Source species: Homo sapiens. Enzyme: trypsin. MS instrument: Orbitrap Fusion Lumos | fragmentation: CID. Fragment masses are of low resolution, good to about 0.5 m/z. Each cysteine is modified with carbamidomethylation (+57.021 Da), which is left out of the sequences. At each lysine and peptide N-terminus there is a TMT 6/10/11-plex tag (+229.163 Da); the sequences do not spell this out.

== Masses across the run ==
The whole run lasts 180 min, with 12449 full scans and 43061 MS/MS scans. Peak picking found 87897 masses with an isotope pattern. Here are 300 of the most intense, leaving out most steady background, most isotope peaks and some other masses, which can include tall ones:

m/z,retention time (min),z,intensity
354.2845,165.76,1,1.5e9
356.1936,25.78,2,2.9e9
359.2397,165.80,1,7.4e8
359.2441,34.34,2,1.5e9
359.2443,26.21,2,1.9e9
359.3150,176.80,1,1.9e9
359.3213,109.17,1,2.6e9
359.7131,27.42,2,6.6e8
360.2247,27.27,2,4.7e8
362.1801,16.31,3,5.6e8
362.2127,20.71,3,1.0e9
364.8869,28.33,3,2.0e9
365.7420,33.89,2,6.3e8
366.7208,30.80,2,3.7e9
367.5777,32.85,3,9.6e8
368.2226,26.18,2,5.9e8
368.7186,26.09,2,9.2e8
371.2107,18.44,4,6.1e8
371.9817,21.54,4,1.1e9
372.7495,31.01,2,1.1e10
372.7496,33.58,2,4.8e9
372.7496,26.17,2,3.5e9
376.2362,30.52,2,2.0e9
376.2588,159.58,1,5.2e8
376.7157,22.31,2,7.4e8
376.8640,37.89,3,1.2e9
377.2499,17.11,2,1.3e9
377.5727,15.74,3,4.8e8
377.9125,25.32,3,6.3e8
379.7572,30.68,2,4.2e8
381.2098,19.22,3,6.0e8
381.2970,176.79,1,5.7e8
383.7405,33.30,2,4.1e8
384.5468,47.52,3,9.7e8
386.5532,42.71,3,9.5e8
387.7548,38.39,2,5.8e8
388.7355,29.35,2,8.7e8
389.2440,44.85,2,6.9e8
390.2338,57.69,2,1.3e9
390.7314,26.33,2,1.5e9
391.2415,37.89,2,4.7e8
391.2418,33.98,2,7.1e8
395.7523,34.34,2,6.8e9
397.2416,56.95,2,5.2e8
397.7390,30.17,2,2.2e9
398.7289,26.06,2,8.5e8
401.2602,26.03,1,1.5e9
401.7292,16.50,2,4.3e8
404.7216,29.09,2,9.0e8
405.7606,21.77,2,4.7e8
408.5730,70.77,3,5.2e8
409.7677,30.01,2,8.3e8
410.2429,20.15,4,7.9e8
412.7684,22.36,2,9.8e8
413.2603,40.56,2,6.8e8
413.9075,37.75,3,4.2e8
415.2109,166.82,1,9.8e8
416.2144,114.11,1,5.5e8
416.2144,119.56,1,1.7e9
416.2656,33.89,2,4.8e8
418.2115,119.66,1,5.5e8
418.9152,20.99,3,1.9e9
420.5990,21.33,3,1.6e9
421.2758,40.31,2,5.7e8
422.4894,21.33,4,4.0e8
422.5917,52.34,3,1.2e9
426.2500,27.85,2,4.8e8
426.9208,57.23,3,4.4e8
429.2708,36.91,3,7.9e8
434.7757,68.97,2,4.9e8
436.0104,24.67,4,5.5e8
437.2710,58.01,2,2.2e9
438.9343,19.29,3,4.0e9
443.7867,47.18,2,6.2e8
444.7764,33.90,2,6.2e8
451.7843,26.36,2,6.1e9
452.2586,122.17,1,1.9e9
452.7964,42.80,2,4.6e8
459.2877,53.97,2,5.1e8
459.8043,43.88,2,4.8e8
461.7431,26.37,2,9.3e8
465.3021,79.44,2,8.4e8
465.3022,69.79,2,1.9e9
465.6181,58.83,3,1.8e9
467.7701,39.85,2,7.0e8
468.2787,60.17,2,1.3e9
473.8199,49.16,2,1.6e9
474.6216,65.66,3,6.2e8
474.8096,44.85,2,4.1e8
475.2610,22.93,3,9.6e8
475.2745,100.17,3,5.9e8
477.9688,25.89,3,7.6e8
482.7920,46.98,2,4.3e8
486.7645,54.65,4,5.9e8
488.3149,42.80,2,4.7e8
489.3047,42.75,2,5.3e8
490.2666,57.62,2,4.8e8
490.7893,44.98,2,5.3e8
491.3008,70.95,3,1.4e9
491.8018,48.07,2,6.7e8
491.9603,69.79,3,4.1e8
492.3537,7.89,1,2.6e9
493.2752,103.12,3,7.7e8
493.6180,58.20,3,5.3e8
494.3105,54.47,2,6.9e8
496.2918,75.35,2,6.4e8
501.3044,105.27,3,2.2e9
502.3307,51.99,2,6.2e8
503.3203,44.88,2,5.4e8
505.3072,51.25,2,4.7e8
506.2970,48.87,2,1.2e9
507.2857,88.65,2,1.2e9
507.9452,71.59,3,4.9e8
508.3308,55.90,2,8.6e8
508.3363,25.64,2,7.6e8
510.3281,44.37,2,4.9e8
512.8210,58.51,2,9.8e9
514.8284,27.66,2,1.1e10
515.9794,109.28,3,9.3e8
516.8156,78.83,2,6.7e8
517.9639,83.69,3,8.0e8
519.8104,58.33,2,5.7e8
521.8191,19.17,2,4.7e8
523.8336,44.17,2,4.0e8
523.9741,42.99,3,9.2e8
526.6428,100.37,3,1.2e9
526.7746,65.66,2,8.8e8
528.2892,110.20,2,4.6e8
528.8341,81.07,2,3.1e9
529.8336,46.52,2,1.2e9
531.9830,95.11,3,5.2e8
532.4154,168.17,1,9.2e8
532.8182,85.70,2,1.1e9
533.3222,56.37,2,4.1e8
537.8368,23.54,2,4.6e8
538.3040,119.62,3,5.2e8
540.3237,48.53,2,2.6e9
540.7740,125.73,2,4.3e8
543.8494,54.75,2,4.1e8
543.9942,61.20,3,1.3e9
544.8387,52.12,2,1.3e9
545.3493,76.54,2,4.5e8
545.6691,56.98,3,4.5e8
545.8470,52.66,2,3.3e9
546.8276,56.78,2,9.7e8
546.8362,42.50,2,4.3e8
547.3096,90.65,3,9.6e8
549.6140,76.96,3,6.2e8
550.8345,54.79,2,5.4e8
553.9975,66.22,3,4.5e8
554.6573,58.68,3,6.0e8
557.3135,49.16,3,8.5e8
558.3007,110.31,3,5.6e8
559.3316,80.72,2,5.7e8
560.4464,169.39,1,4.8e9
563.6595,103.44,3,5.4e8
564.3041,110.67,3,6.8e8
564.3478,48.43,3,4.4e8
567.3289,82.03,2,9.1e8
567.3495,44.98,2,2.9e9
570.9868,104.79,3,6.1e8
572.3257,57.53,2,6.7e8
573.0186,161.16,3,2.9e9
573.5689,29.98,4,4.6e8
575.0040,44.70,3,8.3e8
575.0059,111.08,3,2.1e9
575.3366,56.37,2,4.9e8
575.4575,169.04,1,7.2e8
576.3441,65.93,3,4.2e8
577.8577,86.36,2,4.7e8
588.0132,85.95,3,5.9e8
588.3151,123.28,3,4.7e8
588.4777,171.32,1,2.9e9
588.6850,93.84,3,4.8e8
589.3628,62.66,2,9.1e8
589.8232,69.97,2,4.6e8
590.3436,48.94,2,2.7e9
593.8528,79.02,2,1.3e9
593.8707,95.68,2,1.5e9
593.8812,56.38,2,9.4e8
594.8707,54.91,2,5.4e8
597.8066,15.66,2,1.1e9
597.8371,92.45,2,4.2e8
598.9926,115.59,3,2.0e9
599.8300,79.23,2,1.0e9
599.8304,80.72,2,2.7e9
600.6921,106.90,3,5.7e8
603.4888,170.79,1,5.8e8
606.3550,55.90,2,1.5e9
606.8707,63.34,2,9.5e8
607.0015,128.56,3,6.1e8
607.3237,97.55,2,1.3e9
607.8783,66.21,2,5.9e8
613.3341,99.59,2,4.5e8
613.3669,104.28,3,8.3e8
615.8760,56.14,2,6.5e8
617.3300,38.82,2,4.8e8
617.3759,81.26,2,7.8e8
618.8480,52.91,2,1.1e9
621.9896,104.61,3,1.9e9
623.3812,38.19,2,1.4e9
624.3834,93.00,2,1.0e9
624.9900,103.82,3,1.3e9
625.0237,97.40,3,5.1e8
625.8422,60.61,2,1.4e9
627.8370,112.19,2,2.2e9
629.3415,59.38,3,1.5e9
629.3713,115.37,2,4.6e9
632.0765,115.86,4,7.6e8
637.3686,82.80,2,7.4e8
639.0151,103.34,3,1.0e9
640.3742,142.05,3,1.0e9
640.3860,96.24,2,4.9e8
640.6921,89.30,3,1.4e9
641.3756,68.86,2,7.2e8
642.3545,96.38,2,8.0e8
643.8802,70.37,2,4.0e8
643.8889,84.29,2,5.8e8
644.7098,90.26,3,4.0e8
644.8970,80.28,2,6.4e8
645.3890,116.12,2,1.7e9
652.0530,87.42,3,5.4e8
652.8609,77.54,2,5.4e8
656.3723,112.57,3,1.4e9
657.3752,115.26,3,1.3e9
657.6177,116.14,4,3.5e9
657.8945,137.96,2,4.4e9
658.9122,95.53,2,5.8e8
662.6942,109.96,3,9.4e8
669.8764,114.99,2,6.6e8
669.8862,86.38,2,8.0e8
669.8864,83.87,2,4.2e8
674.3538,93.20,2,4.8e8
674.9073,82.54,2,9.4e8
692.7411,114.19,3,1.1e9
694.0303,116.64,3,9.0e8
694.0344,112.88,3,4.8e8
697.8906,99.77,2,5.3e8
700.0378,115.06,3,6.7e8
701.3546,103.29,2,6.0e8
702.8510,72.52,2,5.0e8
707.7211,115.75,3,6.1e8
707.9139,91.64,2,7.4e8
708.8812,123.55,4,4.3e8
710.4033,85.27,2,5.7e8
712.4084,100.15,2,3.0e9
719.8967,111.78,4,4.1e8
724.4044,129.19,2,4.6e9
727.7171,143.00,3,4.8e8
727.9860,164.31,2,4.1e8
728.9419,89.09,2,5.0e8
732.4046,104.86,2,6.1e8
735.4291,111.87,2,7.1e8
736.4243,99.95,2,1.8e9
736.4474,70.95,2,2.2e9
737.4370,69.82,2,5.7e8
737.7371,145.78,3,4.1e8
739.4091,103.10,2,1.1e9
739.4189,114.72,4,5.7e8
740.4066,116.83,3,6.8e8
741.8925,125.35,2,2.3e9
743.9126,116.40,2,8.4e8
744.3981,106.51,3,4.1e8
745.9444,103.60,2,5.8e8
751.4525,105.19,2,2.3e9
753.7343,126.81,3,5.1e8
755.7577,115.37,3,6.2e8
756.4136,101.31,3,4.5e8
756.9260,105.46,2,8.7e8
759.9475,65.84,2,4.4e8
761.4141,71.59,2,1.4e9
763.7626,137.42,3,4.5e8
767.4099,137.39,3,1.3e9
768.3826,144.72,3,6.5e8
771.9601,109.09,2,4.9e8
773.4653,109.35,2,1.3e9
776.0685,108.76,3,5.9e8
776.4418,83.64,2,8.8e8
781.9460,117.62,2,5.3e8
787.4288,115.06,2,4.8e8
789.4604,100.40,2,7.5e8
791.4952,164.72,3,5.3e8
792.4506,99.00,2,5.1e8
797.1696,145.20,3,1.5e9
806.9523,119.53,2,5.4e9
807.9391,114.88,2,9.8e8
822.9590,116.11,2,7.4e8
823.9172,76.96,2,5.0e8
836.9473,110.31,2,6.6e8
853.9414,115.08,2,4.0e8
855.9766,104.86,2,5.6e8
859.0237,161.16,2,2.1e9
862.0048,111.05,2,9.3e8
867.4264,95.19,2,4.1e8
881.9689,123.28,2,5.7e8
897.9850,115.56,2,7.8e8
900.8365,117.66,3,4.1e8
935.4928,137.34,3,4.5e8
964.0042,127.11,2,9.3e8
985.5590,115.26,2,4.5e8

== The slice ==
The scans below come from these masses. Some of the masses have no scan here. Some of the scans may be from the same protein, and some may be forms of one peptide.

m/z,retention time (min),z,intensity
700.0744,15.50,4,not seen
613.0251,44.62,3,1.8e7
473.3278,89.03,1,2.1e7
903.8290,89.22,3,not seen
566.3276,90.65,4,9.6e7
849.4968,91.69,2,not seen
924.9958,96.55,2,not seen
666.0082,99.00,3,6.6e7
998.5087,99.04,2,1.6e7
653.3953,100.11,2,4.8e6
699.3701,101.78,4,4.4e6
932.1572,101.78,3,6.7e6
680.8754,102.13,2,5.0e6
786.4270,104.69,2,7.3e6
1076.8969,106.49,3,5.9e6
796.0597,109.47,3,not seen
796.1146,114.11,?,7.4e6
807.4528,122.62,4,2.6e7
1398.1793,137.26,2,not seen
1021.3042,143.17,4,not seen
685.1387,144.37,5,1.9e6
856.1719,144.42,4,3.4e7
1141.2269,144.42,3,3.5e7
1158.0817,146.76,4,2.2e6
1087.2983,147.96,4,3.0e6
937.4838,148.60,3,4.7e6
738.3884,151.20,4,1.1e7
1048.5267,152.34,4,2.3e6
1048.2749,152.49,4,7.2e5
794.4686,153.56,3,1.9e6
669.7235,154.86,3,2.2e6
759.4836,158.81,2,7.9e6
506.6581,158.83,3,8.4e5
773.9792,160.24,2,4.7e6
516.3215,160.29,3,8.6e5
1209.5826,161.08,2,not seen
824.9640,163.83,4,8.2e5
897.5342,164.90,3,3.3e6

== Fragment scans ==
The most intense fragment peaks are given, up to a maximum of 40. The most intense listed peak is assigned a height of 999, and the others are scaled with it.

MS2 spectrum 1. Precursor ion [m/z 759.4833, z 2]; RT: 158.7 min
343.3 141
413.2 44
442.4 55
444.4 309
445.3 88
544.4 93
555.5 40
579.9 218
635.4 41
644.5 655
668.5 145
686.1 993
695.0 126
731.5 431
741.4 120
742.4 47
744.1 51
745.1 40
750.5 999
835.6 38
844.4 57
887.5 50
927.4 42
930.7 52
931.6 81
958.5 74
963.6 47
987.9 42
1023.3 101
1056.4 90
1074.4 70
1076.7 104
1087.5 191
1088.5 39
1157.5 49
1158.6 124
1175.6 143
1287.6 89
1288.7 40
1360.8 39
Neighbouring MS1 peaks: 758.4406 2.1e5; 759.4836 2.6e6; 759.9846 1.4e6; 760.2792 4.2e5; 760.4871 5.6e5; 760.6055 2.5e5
Fragment annotation: y5 (635.4), y7 (835.6), y8 (963.6), y9 (1076.7), y10 (1175.6), b1 (343.3), b2 (442.4), b3 (555.5), y6-NH3 (731.5), y10-NH3 (1158.6), precursor-H2O++ (750.5)
Putative peptide: LVLQSLFSLIR (confidence 0.99)
From: Consortin (CNST, Q6PJW8)

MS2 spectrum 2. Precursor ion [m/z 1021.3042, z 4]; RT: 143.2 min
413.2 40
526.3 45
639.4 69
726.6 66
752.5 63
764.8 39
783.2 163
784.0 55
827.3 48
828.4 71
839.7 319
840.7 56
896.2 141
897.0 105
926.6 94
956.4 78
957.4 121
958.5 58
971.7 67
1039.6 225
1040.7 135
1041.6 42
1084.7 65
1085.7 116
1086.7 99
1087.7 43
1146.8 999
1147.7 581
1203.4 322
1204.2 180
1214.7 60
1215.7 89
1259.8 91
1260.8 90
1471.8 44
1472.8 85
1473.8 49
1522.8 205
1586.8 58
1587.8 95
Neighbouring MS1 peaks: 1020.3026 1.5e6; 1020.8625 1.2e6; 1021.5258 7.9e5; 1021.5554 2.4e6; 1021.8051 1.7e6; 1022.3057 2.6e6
Fragment annotation: y22++ (1146.8), y22+++ (764.8), y23++ (1203.4), y24++ (1259.8), b6 (827.3), b8 (1039.6), b13++ (783.2), b14++ (839.7), y7-H2O (752.5), y18-H2O++ or b15++ (896.2), y8 or b7 (926.6), b8 iso1 (1040.7)
Putative peptide: TVLGQVVLPGEELLLPEQEDAEGPGGAVERPLSLNAR (confidence 0.60)
From: Exosome complex component RRP40 (EXOSC3, Q9NQT5), if the peptide is right

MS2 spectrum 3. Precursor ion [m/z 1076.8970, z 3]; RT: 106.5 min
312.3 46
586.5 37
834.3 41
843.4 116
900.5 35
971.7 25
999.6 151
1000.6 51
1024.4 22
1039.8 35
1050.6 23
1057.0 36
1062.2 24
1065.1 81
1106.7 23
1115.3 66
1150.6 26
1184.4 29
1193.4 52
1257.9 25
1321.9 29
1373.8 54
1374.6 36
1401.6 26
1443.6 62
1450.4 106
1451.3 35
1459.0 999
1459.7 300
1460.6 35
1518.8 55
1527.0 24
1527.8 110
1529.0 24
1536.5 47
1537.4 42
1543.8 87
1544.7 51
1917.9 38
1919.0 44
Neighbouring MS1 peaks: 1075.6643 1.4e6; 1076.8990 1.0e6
Fragment annotation: y2 (312.3), y10 (1150.6), y20++ (1115.3), y22++ (1193.4), y23++ (1257.9), y24++ (1321.9), y26++ (1443.6), b3 (586.5), b6 (900.5), b7 (999.6), b12 (1543.8), b17++ (1039.8), b25++ (1459.0), y22-H2O++ (1184.4), a7 (971.7), b5 or y15++ (843.4), b7 iso1 (1000.6), b12 iso1 (1544.7)
Putative peptide: LNEQEGVPSVFNPPPSRPLQVNTADHR picked at isotope +1 (confidence 0.85)
From: FAS-associated factor 2 (FAF2, Q96CS3)

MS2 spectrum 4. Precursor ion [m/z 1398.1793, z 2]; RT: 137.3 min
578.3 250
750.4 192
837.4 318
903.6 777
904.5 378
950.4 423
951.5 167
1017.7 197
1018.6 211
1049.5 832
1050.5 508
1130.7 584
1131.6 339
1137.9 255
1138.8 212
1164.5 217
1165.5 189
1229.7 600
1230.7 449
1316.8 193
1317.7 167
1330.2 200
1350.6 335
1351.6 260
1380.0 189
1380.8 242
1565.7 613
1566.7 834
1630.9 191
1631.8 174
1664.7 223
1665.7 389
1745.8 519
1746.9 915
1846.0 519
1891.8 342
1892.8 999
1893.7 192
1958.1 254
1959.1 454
Fragment annotation: y4 (578.3), y6 (750.4), y7 (837.4), y8 (950.4), y9 (1049.5), y10 (1164.5), y11 (1350.6), y13 (1565.7), y14 (1664.7), y16 (1891.8), b7 (903.6), b8 (1017.7), b9 (1130.7), b10 (1229.7), b11 (1316.8), b13 (1630.9), b14 (1745.8), b16 (1958.1), b7 iso1 (904.5), y8 iso1 (951.5), y9 iso1 (1050.5), b9 iso1 (1131.6), y10 iso1 (1165.5), b10 iso1 (1230.7), b11 iso1 (1317.7), y11 iso1 (1351.6), b13 iso1 (1631.8)
Putative peptide: LVSASTDNIVSQWDVLSGDCDQR picked at isotope +1 (confidence 0.95)
From: Retinoblastoma-binding protein 5 (RBBP5, Q15291)

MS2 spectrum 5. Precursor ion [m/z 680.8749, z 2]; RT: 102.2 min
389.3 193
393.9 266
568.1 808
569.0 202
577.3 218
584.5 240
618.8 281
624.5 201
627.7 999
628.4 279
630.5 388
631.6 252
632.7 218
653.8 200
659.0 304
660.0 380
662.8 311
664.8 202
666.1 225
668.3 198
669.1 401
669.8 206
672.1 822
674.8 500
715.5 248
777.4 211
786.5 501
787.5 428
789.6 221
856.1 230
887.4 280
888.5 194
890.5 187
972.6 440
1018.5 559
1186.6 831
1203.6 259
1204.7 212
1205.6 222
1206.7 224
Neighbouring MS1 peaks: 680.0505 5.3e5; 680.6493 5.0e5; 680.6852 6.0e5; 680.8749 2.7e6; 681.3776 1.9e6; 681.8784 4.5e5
Fragment annotation: y3 (389.3), y6 (777.4), y7 (890.5), y8 (1018.5), b3 (584.5), b4 (715.5), b6 (972.6), b8 (1186.6), y5-H2O (628.4), precursor-H2O++ (672.1)
Putative peptide: IQLMQEVDR (confidence 0.99)
From: Histone-lysine N-methyltransferase 2C (KMT2C, Q8NEZ4)

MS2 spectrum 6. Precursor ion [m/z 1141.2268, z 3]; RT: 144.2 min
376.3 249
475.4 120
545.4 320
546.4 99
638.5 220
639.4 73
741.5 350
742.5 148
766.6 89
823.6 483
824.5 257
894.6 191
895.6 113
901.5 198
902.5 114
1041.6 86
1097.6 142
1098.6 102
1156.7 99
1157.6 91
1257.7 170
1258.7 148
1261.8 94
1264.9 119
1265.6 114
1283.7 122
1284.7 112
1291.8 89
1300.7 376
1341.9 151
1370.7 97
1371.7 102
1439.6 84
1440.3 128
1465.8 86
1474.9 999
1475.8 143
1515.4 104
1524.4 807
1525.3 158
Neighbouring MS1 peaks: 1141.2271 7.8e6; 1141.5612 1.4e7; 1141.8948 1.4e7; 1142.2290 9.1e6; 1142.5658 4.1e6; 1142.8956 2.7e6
Fragment annotation: y1 (376.3), y2 (475.4), y3 (638.5), y4 (766.6), y5 (823.6), y6 (894.6), y7 (1041.6), y8 (1156.7), y9 (1257.7), y24++ (1439.6), b3 (545.4), b5 (741.5), b6 (901.5), b8 (1097.6), b10 (1283.7), b11 (1370.7), b21++ (1264.9), b3 iso1 (546.4), y3 iso1 (639.4), b5 iso1 (742.5), y5 iso1 (824.5), y6 iso1 (895.6), b6 iso1 (902.5), b8 iso1 (1098.6), y8 iso1 (1157.6), y9 iso1 (1258.7), b10 iso1 (1284.7), b11 iso1 (1371.7)
Putative peptide: DSLPVCPVDASGCFTTEVTDFAGQYVK (confidence 0.99)
From: Isoleucine--tRNA ligase, cytoplasmic (IARS1, P41252)

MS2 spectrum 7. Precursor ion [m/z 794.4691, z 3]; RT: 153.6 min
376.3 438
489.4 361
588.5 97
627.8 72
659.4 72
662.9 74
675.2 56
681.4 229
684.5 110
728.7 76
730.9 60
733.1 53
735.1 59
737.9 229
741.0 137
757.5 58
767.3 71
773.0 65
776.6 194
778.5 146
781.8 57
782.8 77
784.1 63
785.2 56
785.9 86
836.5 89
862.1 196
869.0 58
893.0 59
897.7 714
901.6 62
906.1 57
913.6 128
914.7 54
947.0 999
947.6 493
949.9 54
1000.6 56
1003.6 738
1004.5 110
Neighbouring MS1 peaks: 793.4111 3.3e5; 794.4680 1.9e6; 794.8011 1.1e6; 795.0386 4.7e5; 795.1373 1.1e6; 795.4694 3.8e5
Fragment annotation: y1 (376.3), y2 (489.4), y3 (588.5), y4 (659.4), y6 (901.6), y11++ (735.1), y15++ (906.1), b7 (913.6), b11++ (684.5), b12++ (741.0), b14++ (862.1), b15++ (897.7), b16++ (947.0), b17++ (1003.6), b7 iso1 (914.7)
Putative peptide: EVLGDAVPDEILIEAVLK (confidence 0.90)
From: HBS1-like protein (HBS1L, Q9Y450)

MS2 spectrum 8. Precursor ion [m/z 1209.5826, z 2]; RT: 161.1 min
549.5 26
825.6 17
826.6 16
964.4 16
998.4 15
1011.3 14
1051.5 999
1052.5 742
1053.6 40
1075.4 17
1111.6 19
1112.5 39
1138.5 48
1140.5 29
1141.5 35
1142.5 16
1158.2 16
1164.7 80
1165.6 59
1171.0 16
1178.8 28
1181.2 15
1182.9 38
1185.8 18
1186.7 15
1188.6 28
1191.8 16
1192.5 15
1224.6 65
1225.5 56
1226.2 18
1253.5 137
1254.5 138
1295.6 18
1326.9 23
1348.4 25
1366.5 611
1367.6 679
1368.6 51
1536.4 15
Fragment annotation: none
Putative peptide: unidentified

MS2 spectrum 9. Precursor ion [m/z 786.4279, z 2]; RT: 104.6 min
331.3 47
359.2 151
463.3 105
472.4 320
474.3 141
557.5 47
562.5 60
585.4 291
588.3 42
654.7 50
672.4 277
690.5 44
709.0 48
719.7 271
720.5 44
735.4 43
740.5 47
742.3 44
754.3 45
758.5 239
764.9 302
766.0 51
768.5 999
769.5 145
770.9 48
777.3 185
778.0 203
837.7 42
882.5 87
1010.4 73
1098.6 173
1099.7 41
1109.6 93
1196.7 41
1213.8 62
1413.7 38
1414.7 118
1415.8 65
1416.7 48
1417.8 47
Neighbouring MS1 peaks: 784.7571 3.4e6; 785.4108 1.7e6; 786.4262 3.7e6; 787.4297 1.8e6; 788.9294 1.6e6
Fragment annotation: y2 (463.3), y3 (562.5), y4 (690.5), y7 (1098.6), y8 (1213.8), b1 (359.2), b2 (474.3), b3 (588.3), b4 (735.4), b5 (882.5), b6 (1010.4), b7 (1109.6), y4-H2O (672.4), a1 (331.3), precursor-H2O++ (777.3), y7 iso1 (1099.7)
Putative peptide: EDNFFQVSK (confidence 0.99)
From: Riboflavin kinase (RFK, Q969G6)

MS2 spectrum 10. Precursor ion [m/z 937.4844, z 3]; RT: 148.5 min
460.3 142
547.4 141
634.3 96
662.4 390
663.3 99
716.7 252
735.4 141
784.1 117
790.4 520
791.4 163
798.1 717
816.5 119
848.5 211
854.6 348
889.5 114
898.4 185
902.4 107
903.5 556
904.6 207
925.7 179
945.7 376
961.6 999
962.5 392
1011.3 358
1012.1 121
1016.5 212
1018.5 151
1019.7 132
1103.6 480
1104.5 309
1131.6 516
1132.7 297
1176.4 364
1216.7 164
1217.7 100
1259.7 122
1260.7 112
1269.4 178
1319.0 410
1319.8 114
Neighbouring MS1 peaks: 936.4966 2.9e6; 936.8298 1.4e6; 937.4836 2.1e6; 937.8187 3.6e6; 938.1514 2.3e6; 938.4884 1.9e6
Fragment annotation: y5 (547.4), y6 (662.4), y7 (790.4), y8 (903.5), y9 (1016.5), y10 (1103.6), y11 (1216.7), y17++ (925.7), b4 (735.4), b5 (848.5), b6 (961.6), b7 (1018.5), b8 (1131.6), b9 (1259.7), b11++ (716.7), b12++ (798.1), b13++ (854.6), b14++ (898.4), b16++ (1011.3), b21++ (1269.4), b22++ (1319.0), b15-H2O++ (945.7), y4 or b2 (460.3), y21++ or b19++ (1176.4), y6 iso1 (663.3), y7 iso1 (791.4), y8 iso1 (904.6), b6 iso1 (962.5), y10 iso1 (1104.5), y11 iso1 (1217.7), b9 iso1 (1260.7)
Putative peptide: N(deam)DFQLIGIQDGYLSLLQDSGEVR (confidence 0.75); NDFQ(deam)LIGIQDGYLSLLQDSGEVR (confidence 0.25)
Same sequence; the site is what is uncertain.
From: Eukaryotic translation initiation factor 5A-1 (EIF5A, P63241)

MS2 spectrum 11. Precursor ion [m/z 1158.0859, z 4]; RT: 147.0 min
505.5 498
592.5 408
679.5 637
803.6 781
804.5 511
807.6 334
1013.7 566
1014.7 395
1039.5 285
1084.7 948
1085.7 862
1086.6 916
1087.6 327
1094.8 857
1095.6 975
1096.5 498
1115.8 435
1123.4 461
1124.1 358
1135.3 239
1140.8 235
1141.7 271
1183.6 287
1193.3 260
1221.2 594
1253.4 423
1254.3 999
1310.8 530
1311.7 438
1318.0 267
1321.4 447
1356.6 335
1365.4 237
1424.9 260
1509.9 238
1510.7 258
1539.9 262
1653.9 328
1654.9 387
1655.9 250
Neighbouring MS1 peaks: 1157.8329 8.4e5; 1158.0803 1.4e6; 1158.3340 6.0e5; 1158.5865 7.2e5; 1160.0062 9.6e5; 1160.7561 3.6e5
Fragment annotation: y2 (505.5), y3 (592.5), y4 (679.5), y6 (807.6), y19++ (1094.8), y20++ (1123.4), y22++ (1253.4), b5 (803.6), b7 (1013.7), b8 (1084.7), b13 (1653.9), b22++ (1318.0), b5 iso1 (804.5), b7 iso1 (1014.7), b13 iso1 (1654.9)
Putative peptide: ALLYLPIAPEVEDPEENPYGPPPDAVQTSLMDEGASSEK picked at isotope +2 (confidence 0.80); ALLYLPIAPEVEDPEEN(deam)PYGPPPDAVQTSLMDEGASSEK picked at isotope +1 (confidence 0.05)
A deamidated peptide is hard to tell from a heavier isotope of the unmodified one.
From: Retinoblastoma-binding protein 5 (RBBP5, Q15291)

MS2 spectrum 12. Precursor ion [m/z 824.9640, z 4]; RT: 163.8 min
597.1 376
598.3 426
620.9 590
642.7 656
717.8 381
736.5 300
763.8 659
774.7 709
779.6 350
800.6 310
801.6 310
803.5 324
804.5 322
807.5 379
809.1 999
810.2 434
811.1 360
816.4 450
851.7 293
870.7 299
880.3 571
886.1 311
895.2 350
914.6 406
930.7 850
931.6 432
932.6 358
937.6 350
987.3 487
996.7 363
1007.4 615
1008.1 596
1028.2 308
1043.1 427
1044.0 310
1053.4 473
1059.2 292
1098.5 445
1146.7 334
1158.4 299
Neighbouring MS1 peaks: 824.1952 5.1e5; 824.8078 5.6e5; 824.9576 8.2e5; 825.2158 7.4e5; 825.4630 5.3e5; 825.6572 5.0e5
Fragment annotation: y9 (1098.5), y17++ (996.7), y18++ (1053.4), b8++ (597.1), b13++ (895.2), b14++ (930.7), b15++ (987.3), b6-H2O (851.7)
Putative peptide: IPQVTTHWLEILQALLLSSNQELQHR (confidence 0.90)
From: Protein unc-45 homolog A (UNC45A, Q9H3U1)

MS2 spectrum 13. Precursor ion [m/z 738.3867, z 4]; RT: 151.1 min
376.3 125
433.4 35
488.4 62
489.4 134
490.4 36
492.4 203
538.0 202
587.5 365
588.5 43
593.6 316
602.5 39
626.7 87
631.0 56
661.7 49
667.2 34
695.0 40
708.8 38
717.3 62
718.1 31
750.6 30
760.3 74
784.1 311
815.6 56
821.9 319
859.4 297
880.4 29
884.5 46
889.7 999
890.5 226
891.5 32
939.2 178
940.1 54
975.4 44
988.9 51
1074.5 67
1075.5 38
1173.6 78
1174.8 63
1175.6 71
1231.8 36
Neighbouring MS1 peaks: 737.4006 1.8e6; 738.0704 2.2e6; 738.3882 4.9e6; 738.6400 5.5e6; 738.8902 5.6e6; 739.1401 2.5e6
Fragment annotation: y1 (376.3), y2 (489.4), y3 (602.5), y16++ (889.7), y17++ (939.2), y18++ (988.9), b7 (975.4), b8 (1074.5), b8++ (538.0), b9 (1173.6), b9++ (587.5), b23++ (1231.8), y2 iso1 (490.4), b8 iso1 (1075.5)
Putative peptide: NAIDDGCVVPGAGAVEVAMAEALIK + a sodium ion in place of a proton (+21.982 Da) (site open) (confidence 0.40)
From: T-complex protein 1 subunit zeta (CCT6A, P40227), if the peptide is right

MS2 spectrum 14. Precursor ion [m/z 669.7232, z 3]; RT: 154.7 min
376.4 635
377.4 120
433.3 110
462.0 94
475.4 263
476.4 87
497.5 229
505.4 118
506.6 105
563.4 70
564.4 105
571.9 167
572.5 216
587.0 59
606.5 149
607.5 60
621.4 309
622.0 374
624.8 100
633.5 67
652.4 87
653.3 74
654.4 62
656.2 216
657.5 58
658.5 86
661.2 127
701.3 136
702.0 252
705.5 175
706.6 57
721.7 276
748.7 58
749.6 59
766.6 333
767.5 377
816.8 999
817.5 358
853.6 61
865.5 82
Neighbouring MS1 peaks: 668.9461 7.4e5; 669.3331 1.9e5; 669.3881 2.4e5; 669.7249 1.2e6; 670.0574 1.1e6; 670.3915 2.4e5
Fragment annotation: y1 (376.4), y2 (475.4), y3 (606.5), y4 (766.6), y5 (865.5), y5++ (433.3), y11++ (705.5), b7 (853.6), b10++ (571.9), b11++ (621.4), b12++ (701.3), b14++ (816.8), y4-NH3 (749.6), b8-H2O++ (462.0), b9-H2O++ (497.5), y1 iso1 (377.4), y2 iso1 (476.4), y3 iso1 (607.5)
Putative peptide: LLAAGVVSAMVCMVK (confidence 0.99)
From: Protein unc-45 homolog A (UNC45A, Q9H3U1)

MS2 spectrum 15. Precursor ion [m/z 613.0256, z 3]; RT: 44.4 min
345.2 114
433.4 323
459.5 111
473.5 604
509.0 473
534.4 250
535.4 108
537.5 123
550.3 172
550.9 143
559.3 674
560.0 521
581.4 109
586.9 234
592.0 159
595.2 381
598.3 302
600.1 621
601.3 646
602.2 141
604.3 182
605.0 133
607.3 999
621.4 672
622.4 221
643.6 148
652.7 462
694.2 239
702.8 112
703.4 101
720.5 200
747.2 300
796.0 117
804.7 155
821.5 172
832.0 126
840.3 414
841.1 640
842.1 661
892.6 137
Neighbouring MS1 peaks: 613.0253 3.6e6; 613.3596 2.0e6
Fragment annotation: y2 (433.4), y3 (534.4), y4 (621.4), y5 (720.5), y6 (821.5), y7 (892.6), y10++ (747.2), b1 (345.2), b4++ (473.5), b5++ (509.0), b6++ (559.3), b8++ (652.7), b9++ (702.8), b8-H2O++ (643.6), precursor-H2O+++ (607.3), y3 iso1 (535.4), y4 iso1 (622.4)
Putative peptide: DKNEATVSTGK (confidence 0.99)
From: HBS1-like protein (HBS1L, Q9Y450)

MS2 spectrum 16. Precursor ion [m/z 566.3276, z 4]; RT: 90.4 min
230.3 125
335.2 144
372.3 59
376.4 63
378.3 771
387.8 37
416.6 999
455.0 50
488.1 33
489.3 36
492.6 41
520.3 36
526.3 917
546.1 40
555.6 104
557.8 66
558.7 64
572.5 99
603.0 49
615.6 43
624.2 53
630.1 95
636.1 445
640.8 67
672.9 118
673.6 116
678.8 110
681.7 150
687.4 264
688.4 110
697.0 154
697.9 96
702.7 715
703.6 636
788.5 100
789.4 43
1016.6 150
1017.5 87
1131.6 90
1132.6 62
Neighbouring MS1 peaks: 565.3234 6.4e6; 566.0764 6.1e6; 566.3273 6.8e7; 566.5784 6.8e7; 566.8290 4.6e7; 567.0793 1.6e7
Fragment annotation: y1 (376.4), y6++ (624.2), y6+++ (416.6), y7++ (681.7), y7+++ (455.0), y8+++ (492.6), y9+++ (526.3), y11+++ (603.0), b3 (572.5), b4 (687.4), b7 (1016.6), b8 (1131.6), b5 or y9++ (788.5), b4 iso1 (688.4), b7 iso1 (1017.5), b8 iso1 (1132.6)
Putative peptide: NLDDTIDDEKLRK (confidence 0.99)
From: Polyadenylate-binding protein 4 (PABPC4, Q13310)

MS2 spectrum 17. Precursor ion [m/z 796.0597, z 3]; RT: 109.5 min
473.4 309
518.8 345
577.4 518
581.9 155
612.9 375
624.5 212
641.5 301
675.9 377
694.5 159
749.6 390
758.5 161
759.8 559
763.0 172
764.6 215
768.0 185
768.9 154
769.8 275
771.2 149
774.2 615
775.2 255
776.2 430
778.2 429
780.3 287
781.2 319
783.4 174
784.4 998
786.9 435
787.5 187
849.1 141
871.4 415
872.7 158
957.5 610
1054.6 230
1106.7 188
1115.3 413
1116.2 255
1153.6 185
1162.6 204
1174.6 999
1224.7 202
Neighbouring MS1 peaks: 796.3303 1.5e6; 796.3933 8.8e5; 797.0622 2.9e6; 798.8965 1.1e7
Fragment annotation: y3 (624.5), y4 (784.4), y5 (871.4), y8 (1162.6), y8++ (581.9), b8 (1054.6), b9 (1153.6), b9++ (577.4), b10 (1224.7), b10++ (612.9), b11++ (641.5), b13++ (758.5), b12-H2O++ (675.9), b13-H2O++ (749.6)
Putative peptide: LPDDDPTAVAGSFSCTM(ox)K (confidence 0.90)
From: Coatomer subunit gamma-2 (COPG2, Q9UBF2)

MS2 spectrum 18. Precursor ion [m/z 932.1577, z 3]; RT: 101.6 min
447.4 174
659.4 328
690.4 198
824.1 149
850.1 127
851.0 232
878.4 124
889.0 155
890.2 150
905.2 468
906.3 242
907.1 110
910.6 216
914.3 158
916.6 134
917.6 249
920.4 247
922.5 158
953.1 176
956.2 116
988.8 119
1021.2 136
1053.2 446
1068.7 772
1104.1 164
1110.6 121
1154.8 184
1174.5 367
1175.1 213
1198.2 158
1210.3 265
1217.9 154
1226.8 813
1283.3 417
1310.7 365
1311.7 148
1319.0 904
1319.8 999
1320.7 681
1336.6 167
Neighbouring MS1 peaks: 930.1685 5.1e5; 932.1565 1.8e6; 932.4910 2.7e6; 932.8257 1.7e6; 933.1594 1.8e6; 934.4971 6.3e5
Fragment annotation: y2 (447.4), y4 (690.4), y10 (1336.6), y14++ (850.1), y16++ (956.2), y18++ (1068.7), y19++ (1104.1), y20++ (1154.8), y21++ (1198.2), y22++ (1226.8), b5 (659.4), b16++ (878.4), b19++ (1053.2), b21++ (1174.5), b22++ (1210.3)
Putative peptide: LGSTAPQVLSTSSPAQQAENEAK plus a sodium ion in place of a proton (+21.982 Da), site not determined (confidence 0.90)
From: NSFL1 cofactor p47 (NSFL1C, Q9UNZ2)

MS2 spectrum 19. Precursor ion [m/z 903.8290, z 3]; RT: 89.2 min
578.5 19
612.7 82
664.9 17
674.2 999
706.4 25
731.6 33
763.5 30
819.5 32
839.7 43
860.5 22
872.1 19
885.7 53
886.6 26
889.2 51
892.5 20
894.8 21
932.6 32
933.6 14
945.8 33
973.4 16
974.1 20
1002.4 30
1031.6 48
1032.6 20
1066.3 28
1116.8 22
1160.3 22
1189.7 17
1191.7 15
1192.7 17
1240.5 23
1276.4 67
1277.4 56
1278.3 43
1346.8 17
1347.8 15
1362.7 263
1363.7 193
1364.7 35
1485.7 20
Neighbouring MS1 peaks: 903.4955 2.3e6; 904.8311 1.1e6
Fragment annotation: y6 (763.5), y7 (892.5), y9++ (674.2), y10++ (731.6), y12++ (839.7), y13++ (889.2), y14++ (945.8), y18++ (1160.3), b5 (819.5), b6 (932.6), b7 (1031.6), b10 (1362.7), b6 iso1 (933.6), b7 iso1 (1032.6), b10 iso1 (1363.7)
Putative peptide: CSTQLLVSEDPKEGGATTK picked at isotope +1 (confidence 0.99)
From: Consortin (CNST, Q6PJW8)

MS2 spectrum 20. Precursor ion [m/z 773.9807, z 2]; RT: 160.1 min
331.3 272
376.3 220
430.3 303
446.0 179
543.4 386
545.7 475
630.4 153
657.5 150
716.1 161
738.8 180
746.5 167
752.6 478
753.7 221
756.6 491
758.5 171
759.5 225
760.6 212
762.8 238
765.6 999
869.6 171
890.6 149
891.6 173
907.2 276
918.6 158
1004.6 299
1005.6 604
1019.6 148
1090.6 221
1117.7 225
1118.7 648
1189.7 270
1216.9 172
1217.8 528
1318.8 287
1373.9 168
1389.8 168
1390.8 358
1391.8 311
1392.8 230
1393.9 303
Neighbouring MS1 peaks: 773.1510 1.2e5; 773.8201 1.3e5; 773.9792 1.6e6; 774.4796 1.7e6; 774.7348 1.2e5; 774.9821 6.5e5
Fragment annotation: y6 (657.5), y9 (1004.6), y10 (1117.7), y11 (1216.9), b1 (331.3), b2 (430.3), b3 (543.4), b4 (630.4), b6 (890.6), b5-H2O (759.5)
Putative peptide: TVLSFLQAVLAR (confidence 0.90)
From: Protein MMS22-like (MMS22L, Q6ZRQ5)

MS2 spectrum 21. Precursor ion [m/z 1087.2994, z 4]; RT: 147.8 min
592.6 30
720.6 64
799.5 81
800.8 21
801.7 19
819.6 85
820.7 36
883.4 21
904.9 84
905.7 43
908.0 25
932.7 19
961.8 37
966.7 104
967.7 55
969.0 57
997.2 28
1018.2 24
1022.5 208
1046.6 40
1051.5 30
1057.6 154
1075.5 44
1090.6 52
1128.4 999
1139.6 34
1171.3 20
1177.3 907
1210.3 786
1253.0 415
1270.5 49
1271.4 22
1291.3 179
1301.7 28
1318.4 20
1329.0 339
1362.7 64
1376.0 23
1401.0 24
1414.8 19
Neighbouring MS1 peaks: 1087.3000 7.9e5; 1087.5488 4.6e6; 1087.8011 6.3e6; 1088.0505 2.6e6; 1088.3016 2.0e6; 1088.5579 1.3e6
Fragment annotation: y5 (592.6), y6 (720.6), y7 (819.6), y8 (966.7), y23++ (1270.5), y25++ (1376.0), b6 (969.0), b13++ (904.9), y24-H2O++ (1318.4), y7 iso1 (820.7), y8 iso1 (967.7)
Putative peptide: RVLPCIPSEEWPNPPTLQEAGLSHTEVLFVQDLTDE (confidence 0.60)
From: FAS-associated factor 2 (FAF2, Q96CS3), if the peptide is right

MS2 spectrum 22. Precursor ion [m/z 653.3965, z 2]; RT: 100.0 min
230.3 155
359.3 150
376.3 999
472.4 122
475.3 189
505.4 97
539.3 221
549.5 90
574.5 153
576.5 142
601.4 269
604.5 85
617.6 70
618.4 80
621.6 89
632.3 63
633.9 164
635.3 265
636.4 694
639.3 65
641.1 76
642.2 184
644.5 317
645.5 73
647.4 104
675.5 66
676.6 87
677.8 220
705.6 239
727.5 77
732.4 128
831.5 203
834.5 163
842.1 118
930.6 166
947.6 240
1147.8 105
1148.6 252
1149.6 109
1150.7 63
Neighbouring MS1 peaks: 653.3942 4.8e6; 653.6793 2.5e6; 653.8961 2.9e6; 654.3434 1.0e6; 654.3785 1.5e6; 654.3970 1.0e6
Fragment annotation: y1 (376.3), y2 (475.3), y3 (574.5), y4 (705.6), y5 (834.5), y6 (947.6), b1 (359.3), b2 (472.4), b3 (601.4), b4 (732.4), b5 (831.5), b6 (930.6), precursor-H2O++ (644.5)
Putative peptide: ELEMVVK (confidence 0.99)
From: Ephexin-1 (NGEF, Q8N5V2)

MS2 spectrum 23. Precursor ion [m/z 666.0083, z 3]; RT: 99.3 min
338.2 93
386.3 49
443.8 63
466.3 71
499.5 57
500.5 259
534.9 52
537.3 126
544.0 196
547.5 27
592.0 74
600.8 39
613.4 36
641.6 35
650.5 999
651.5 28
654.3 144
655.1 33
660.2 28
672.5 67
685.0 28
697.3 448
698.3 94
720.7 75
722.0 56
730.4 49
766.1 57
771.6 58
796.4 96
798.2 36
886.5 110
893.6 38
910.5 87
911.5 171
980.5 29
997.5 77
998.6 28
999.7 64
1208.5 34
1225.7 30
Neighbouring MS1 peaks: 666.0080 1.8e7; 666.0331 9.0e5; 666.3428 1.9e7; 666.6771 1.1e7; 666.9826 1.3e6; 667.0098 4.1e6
Fragment annotation: y2 (338.2), y3 (466.3), y4 (537.3), y5 (697.3), y6 (796.4), y7 (910.5), y8 (997.5), y8++ (499.5), y10 (1225.7), y10++ (613.4), b4 (672.5), b5 (771.6), b6 (886.5), b7 (999.7), b7++ (500.5), b8++ (544.0), b9++ (600.8), b10++ (650.5), b11++ (730.4), b12++ (766.1), b14++ (911.5), y8-NH3 (980.5), y10-NH3 (1208.5), b8-H2O++ (534.9), b9-H2O++ (592.0), y5 iso1 (698.3), y8 iso1 (998.6)
Putative peptide: ISNQVDLSNVCAQYR (confidence 0.99)
From: Nuclear pore complex protein Nup155 (NUP155, O75694)

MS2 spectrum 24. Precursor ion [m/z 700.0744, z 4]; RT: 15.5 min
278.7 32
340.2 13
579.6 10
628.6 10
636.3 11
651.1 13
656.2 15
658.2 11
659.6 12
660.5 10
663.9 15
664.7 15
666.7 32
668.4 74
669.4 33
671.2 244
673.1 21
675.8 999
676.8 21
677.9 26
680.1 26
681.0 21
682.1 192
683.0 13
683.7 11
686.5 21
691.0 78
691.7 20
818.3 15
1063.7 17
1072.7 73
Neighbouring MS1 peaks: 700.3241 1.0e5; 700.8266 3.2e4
Fragment annotation: none
Putative peptide: no reliable match

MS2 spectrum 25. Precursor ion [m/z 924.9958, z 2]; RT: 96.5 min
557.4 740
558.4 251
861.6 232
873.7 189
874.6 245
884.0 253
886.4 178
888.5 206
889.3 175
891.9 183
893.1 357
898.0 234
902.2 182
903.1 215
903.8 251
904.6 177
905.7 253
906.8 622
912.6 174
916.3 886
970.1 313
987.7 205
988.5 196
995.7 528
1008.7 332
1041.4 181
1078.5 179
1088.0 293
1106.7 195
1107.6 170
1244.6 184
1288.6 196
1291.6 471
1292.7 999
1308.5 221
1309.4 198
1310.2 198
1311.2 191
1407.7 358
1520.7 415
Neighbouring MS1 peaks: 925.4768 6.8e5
Fragment annotation: y8 (861.6), y10 (1107.6), y12 (1292.7), y13 (1407.7), y14 (1520.7), b3 (557.4), b6 (873.7), b7 (988.5), b10 (1288.6), precursor-H2O++ (916.3), b3 iso1 (558.4)
Putative peptide: VLDNAMN(deam)SNVTVVSR (confidence 0.30)
From: Histone-lysine N-methyltransferase 2C (KMT2C, Q8NEZ4), if the peptide is right

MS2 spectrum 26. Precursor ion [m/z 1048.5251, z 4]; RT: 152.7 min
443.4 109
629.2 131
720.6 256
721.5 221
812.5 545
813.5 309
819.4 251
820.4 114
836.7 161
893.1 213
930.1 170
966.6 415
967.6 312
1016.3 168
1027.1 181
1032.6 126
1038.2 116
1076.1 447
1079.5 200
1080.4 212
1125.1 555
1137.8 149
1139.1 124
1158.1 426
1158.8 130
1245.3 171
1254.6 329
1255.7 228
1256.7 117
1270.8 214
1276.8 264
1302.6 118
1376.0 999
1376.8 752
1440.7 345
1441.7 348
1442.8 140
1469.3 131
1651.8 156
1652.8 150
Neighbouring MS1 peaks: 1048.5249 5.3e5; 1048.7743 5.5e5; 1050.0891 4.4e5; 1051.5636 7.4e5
Fragment annotation: y7 (819.4), y8 (966.6), y9 (1079.5), y25++ (1376.0), b5 (812.5), b9 (1254.6), b10 (1440.7), b12 (1651.8), b5 iso1 (813.5), y7 iso1 (820.4), y8 iso1 (967.6), b9 iso1 (1255.7), b12 iso1 (1652.8)
Putative peptide: VLPCIPSEEWPNPPTLQEAGLSHTEVLFVQDLTDE picked at isotope +1 (confidence 0.80)
From: FAS-associated factor 2 (FAF2, Q96CS3), if the peptide is right

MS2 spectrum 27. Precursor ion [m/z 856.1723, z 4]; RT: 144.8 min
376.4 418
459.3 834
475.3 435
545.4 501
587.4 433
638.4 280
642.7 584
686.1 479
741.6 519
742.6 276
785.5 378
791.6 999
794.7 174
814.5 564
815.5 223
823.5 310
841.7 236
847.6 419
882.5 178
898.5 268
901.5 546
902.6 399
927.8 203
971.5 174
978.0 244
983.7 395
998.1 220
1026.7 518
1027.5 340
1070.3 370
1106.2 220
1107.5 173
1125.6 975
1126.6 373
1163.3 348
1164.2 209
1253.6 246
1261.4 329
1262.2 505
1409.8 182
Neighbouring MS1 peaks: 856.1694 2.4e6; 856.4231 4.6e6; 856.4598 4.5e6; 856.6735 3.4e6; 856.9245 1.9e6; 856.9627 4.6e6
The same neutral mass as scan 6, at another charge. The peaks in common include that scan's b3, b5, b6, y1, y2, y3 and y5.
Fragment annotation: y1 (376.4), y2 (475.3), y3 (638.4), y5 (823.5), y15++ (998.1), y16++ (1026.7), y17++ (1070.3), y19++ (1163.3), y21++ (1261.4), b3 (545.4), b5 (741.6), b6 (901.5), b13++ (794.7), b12-H2O (1409.8), b13-H2O++ (785.5), b5 iso1 (742.6), b6 iso1 (902.6)
Putative peptide: DSLPVCPVDASGCFTTEVTDFAGQYVK (confidence 0.90)
From: Isoleucine--tRNA ligase, cytoplasmic (IARS1, P41252)

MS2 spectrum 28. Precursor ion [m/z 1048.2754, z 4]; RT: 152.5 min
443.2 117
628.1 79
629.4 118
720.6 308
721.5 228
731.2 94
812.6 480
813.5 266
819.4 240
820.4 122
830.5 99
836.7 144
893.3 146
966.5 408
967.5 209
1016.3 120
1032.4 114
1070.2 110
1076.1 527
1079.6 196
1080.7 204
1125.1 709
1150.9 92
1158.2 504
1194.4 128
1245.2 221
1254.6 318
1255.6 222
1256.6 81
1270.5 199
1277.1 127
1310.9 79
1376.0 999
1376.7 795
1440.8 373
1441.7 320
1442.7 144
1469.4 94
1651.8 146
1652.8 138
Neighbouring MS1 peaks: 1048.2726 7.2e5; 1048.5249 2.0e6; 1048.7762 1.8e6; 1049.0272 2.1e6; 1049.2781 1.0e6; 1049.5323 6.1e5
Fragment annotation: y6 (720.6), y7 (819.4), y8 (966.5), y9 (1079.6), y23++ (1270.5), y25++ (1376.0), b5 (812.6), b9 (1254.6), b9++ (628.1), b10 (1440.8), b12 (1651.8), b19++ (1194.4), b5 iso1 (813.5), y7 iso1 (820.4), y8 iso1 (967.5), b9 iso1 (1255.6), b10 iso1 (1441.7), b12 iso1 (1652.8)
Putative peptide: VLPCIPSEEWPNPPTLQEAGLSHTEVLFVQDLTDE (confidence 0.90)
From: FAS-associated factor 2 (FAF2, Q96CS3)

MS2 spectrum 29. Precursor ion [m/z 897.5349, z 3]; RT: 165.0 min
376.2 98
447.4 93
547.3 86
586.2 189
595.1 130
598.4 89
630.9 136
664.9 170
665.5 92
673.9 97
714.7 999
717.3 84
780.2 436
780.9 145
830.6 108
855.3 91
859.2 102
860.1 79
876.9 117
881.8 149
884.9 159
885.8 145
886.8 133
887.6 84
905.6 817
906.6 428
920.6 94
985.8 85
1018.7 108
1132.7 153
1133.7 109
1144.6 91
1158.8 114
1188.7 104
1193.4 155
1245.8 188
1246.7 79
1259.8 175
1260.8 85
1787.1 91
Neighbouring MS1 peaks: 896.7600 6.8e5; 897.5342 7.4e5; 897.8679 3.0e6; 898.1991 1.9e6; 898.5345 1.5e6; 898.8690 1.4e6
Fragment annotation: y1 (376.2), y2 (447.4), y6 (905.6), y7 (1018.7), y8 (1132.7), y9 (1245.8), y14++ (859.2), b3 (547.3), b5 (717.3), b6 (830.6), b10 (1188.7), b11 (1259.8), b11++ (630.9), b12++ (673.9), b14++ (780.2), b12-H2O++ (664.9), b13-H2O++ (714.7), y6 iso1 (906.6), y8 iso1 (1133.7), y9 iso1 (1246.7), b11 iso1 (1260.8)
Putative peptide: FGIGLLSGTIASVINIPFDVAK (confidence 0.99)
From: Mitochondrial 2-oxodicarboxylate carrier (SLC25A21, Q9BQT8)

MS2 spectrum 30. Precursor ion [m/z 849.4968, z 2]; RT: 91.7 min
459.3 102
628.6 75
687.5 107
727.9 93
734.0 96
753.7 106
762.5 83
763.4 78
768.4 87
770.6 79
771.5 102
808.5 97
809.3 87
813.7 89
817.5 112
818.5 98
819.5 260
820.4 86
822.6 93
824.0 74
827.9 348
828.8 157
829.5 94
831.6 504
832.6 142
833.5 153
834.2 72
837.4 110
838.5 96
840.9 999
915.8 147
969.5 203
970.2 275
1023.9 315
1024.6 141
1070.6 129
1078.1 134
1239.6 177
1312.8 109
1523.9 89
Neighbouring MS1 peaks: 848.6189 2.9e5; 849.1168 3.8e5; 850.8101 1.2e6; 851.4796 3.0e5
Fragment annotation: y4 (459.3), y7 (829.5), y9 (1070.6), y11 (1312.8), b3 (628.6), b8 (1239.6), b10++ (734.0), b11 (1523.9), b11++ (762.5), precursor-H2O++ (840.9)
Putative peptide: RLELQLQEVQGR (confidence 0.98)
From: Myosin-14 (MYH14, Q7Z406)

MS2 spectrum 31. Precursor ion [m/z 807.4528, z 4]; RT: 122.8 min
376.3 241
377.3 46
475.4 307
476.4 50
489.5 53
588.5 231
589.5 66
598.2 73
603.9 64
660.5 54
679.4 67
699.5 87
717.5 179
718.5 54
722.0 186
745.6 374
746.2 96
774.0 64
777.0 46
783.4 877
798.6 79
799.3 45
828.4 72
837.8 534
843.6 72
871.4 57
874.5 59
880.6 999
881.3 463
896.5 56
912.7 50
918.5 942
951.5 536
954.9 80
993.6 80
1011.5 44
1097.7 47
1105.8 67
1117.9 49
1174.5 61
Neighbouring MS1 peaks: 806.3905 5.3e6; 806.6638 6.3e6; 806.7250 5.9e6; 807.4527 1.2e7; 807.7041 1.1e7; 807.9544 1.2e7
Fragment annotation: y1 (376.3), y2 (475.4), y3 (588.5), y4 (717.5), y5 (880.6), y6 (993.6), y12++ (954.9), y19+++ (881.3), b5 (699.5), b10++ (603.9), b11++ (660.5), b13++ (896.5), b16+++ (722.0), b17+++ (745.6), b18+++ (783.4), b19+++ (837.8), b21+++ (918.5), b22+++ (951.5), y1 iso1 (377.3), y2 iso1 (476.4), y3 iso1 (589.5)
Putative peptide: GVEAIPEGSHIKDNEQALYELVK (confidence 0.99)
From: Mesoderm induction early response protein 1 (MIER1, Q8N108)

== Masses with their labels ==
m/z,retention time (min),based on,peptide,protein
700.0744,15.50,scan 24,unassigned,-
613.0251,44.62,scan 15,DKNEATVSTGK,HBS1L
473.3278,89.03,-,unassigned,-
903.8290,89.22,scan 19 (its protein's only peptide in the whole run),CSTQLLVSEDPKEGGATTK picked at isotope +1,CNST (rests on one peptide)
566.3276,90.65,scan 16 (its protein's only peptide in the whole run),NLDDTIDDEKLRK,PABPC4 (rests on one peptide)
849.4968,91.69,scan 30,RLELQLQEVQGR,MYH14
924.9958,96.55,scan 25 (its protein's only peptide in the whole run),VLDNAMN(deam)SNVTVVSR (only a guess),"KMT2C, if the peptide is right (rests on one peptide)"
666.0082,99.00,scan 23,ISNQVDLSNVCAQYR,NUP155
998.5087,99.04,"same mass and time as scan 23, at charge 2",ISNQVDLSNVCAQYR,NUP155
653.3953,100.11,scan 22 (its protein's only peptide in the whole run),ELEMVVK,NGEF (rests on one peptide)
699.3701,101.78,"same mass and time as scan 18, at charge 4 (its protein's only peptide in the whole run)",LGSTAPQVLSTSSPAQQAENEAK with a sodium ion in place of a proton (+21.982 Da) (unlocalised),NSFL1C (rests on one peptide)
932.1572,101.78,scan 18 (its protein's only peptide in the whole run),LGSTAPQVLSTSSPAQQAENEAK + a sodium ion in place of a proton (+21.982 Da) (site open),NSFL1C (rests on one peptide)
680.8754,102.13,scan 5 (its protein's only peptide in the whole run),IQLMQEVDR,KMT2C (rests on one peptide)
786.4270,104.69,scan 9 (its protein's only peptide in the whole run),EDNFFQVSK,RFK (rests on one peptide)
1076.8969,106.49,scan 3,LNEQEGVPSVFNPPPSRPLQVNTADHR picked at isotope +1,FAF2
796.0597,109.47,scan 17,LPDDDPTAVAGSFSCTM(ox)K,COPG2
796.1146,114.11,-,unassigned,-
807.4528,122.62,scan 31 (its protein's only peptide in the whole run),GVEAIPEGSHIKDNEQALYELVK,MIER1 (rests on one peptide)
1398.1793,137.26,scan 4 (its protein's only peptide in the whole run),LVSASTDNIVSQWDVLSGDCDQR picked at isotope +1,RBBP5 (rests on one peptide)
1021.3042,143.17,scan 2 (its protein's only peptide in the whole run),TVLGQVVLPGEELLLPEQEDAEGPGGAVERPLSLNAR (uncertain),"EXOSC3, if the peptide is right (rests on one peptide)"
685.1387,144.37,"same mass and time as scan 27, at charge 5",DSLPVCPVDASGCFTTEVTDFAGQYVK,IARS1
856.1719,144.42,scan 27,DSLPVCPVDASGCFTTEVTDFAGQYVK,IARS1
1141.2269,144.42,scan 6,DSLPVCPVDASGCFTTEVTDFAGQYVK,IARS1
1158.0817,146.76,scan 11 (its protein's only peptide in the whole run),ALLYLPIAPEVEDPEENPYGPPPDAVQTSLMDEGASSEK picked at isotope +2 (uncertain),RBBP5 (rests on one peptide)
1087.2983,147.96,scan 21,RVLPCIPSEEWPNPPTLQEAGLSHTEVLFVQDLTDE (uncertain),"FAF2, if the peptide is right"
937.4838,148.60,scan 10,N(deam)DFQLIGIQDGYLSLLQDSGEVR (site uncertain),EIF5A
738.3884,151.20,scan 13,NAIDDGCVVPGAGAVEVAMAEALIK + a sodium ion in place of a proton (+21.982 Da) (site open) (only a guess),"CCT6A, if the peptide is right"
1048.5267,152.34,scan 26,VLPCIPSEEWPNPPTLQEAGLSHTEVLFVQDLTDE picked at isotope +1 (uncertain),"FAF2, if the peptide is right"
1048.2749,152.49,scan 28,VLPCIPSEEWPNPPTLQEAGLSHTEVLFVQDLTDE,FAF2
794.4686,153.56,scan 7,EVLGDAVPDEILIEAVLK,HBS1L
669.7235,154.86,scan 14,LLAAGVVSAMVCMVK,UNC45A
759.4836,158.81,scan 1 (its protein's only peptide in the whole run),LVLQSLFSLIR,CNST (rests on one peptide)
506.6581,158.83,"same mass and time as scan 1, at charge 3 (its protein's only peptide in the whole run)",LVLQSLFSLIR,CNST (rests on one peptide)
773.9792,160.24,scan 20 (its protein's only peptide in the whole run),TVLSFLQAVLAR,MMS22L (rests on one peptide)
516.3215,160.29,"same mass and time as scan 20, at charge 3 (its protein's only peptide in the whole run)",TVLSFLQAVLAR,MMS22L (rests on one peptide)
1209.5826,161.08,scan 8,unassigned,-
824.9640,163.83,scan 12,IPQVTTHWLEILQALLLSSNQELQHR,UNC45A
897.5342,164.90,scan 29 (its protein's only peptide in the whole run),FGIGLLSGTIASVINIPFDVAK,SLC25A21 (rests on one peptide)

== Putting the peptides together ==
- Scans 1 and 19: 2 peptides of Consortin (CNST, Q6PJW8). These scans cover residues 168-178 and 292-310 of its 725 residues.
- Scans 3 and 28: 2 peptides of FAS-associated factor 2 (FAF2, Q96CS3). These scans cover residues 51-77 and 411-445 of its 445 residues. Scans 21 and 26 may belong here too.
- Scans 4 and 11: 2 peptides of Retinoblastoma-binding protein 5 (RBBP5, Q15291). These scans cover residues 81-103 and 398-436 of its 538 residues.
- Scans 7 and 15: 2 peptides of HBS1-like protein (HBS1L, Q9Y450). These scans cover residues 90-107 and 130-140 of its 684 residues.
- Scans 12 and 14: 2 peptides of Protein unc-45 homolog A (UNC45A, Q9H3U1). These scans cover residues 639-653 and 856-881 of its 944 residues.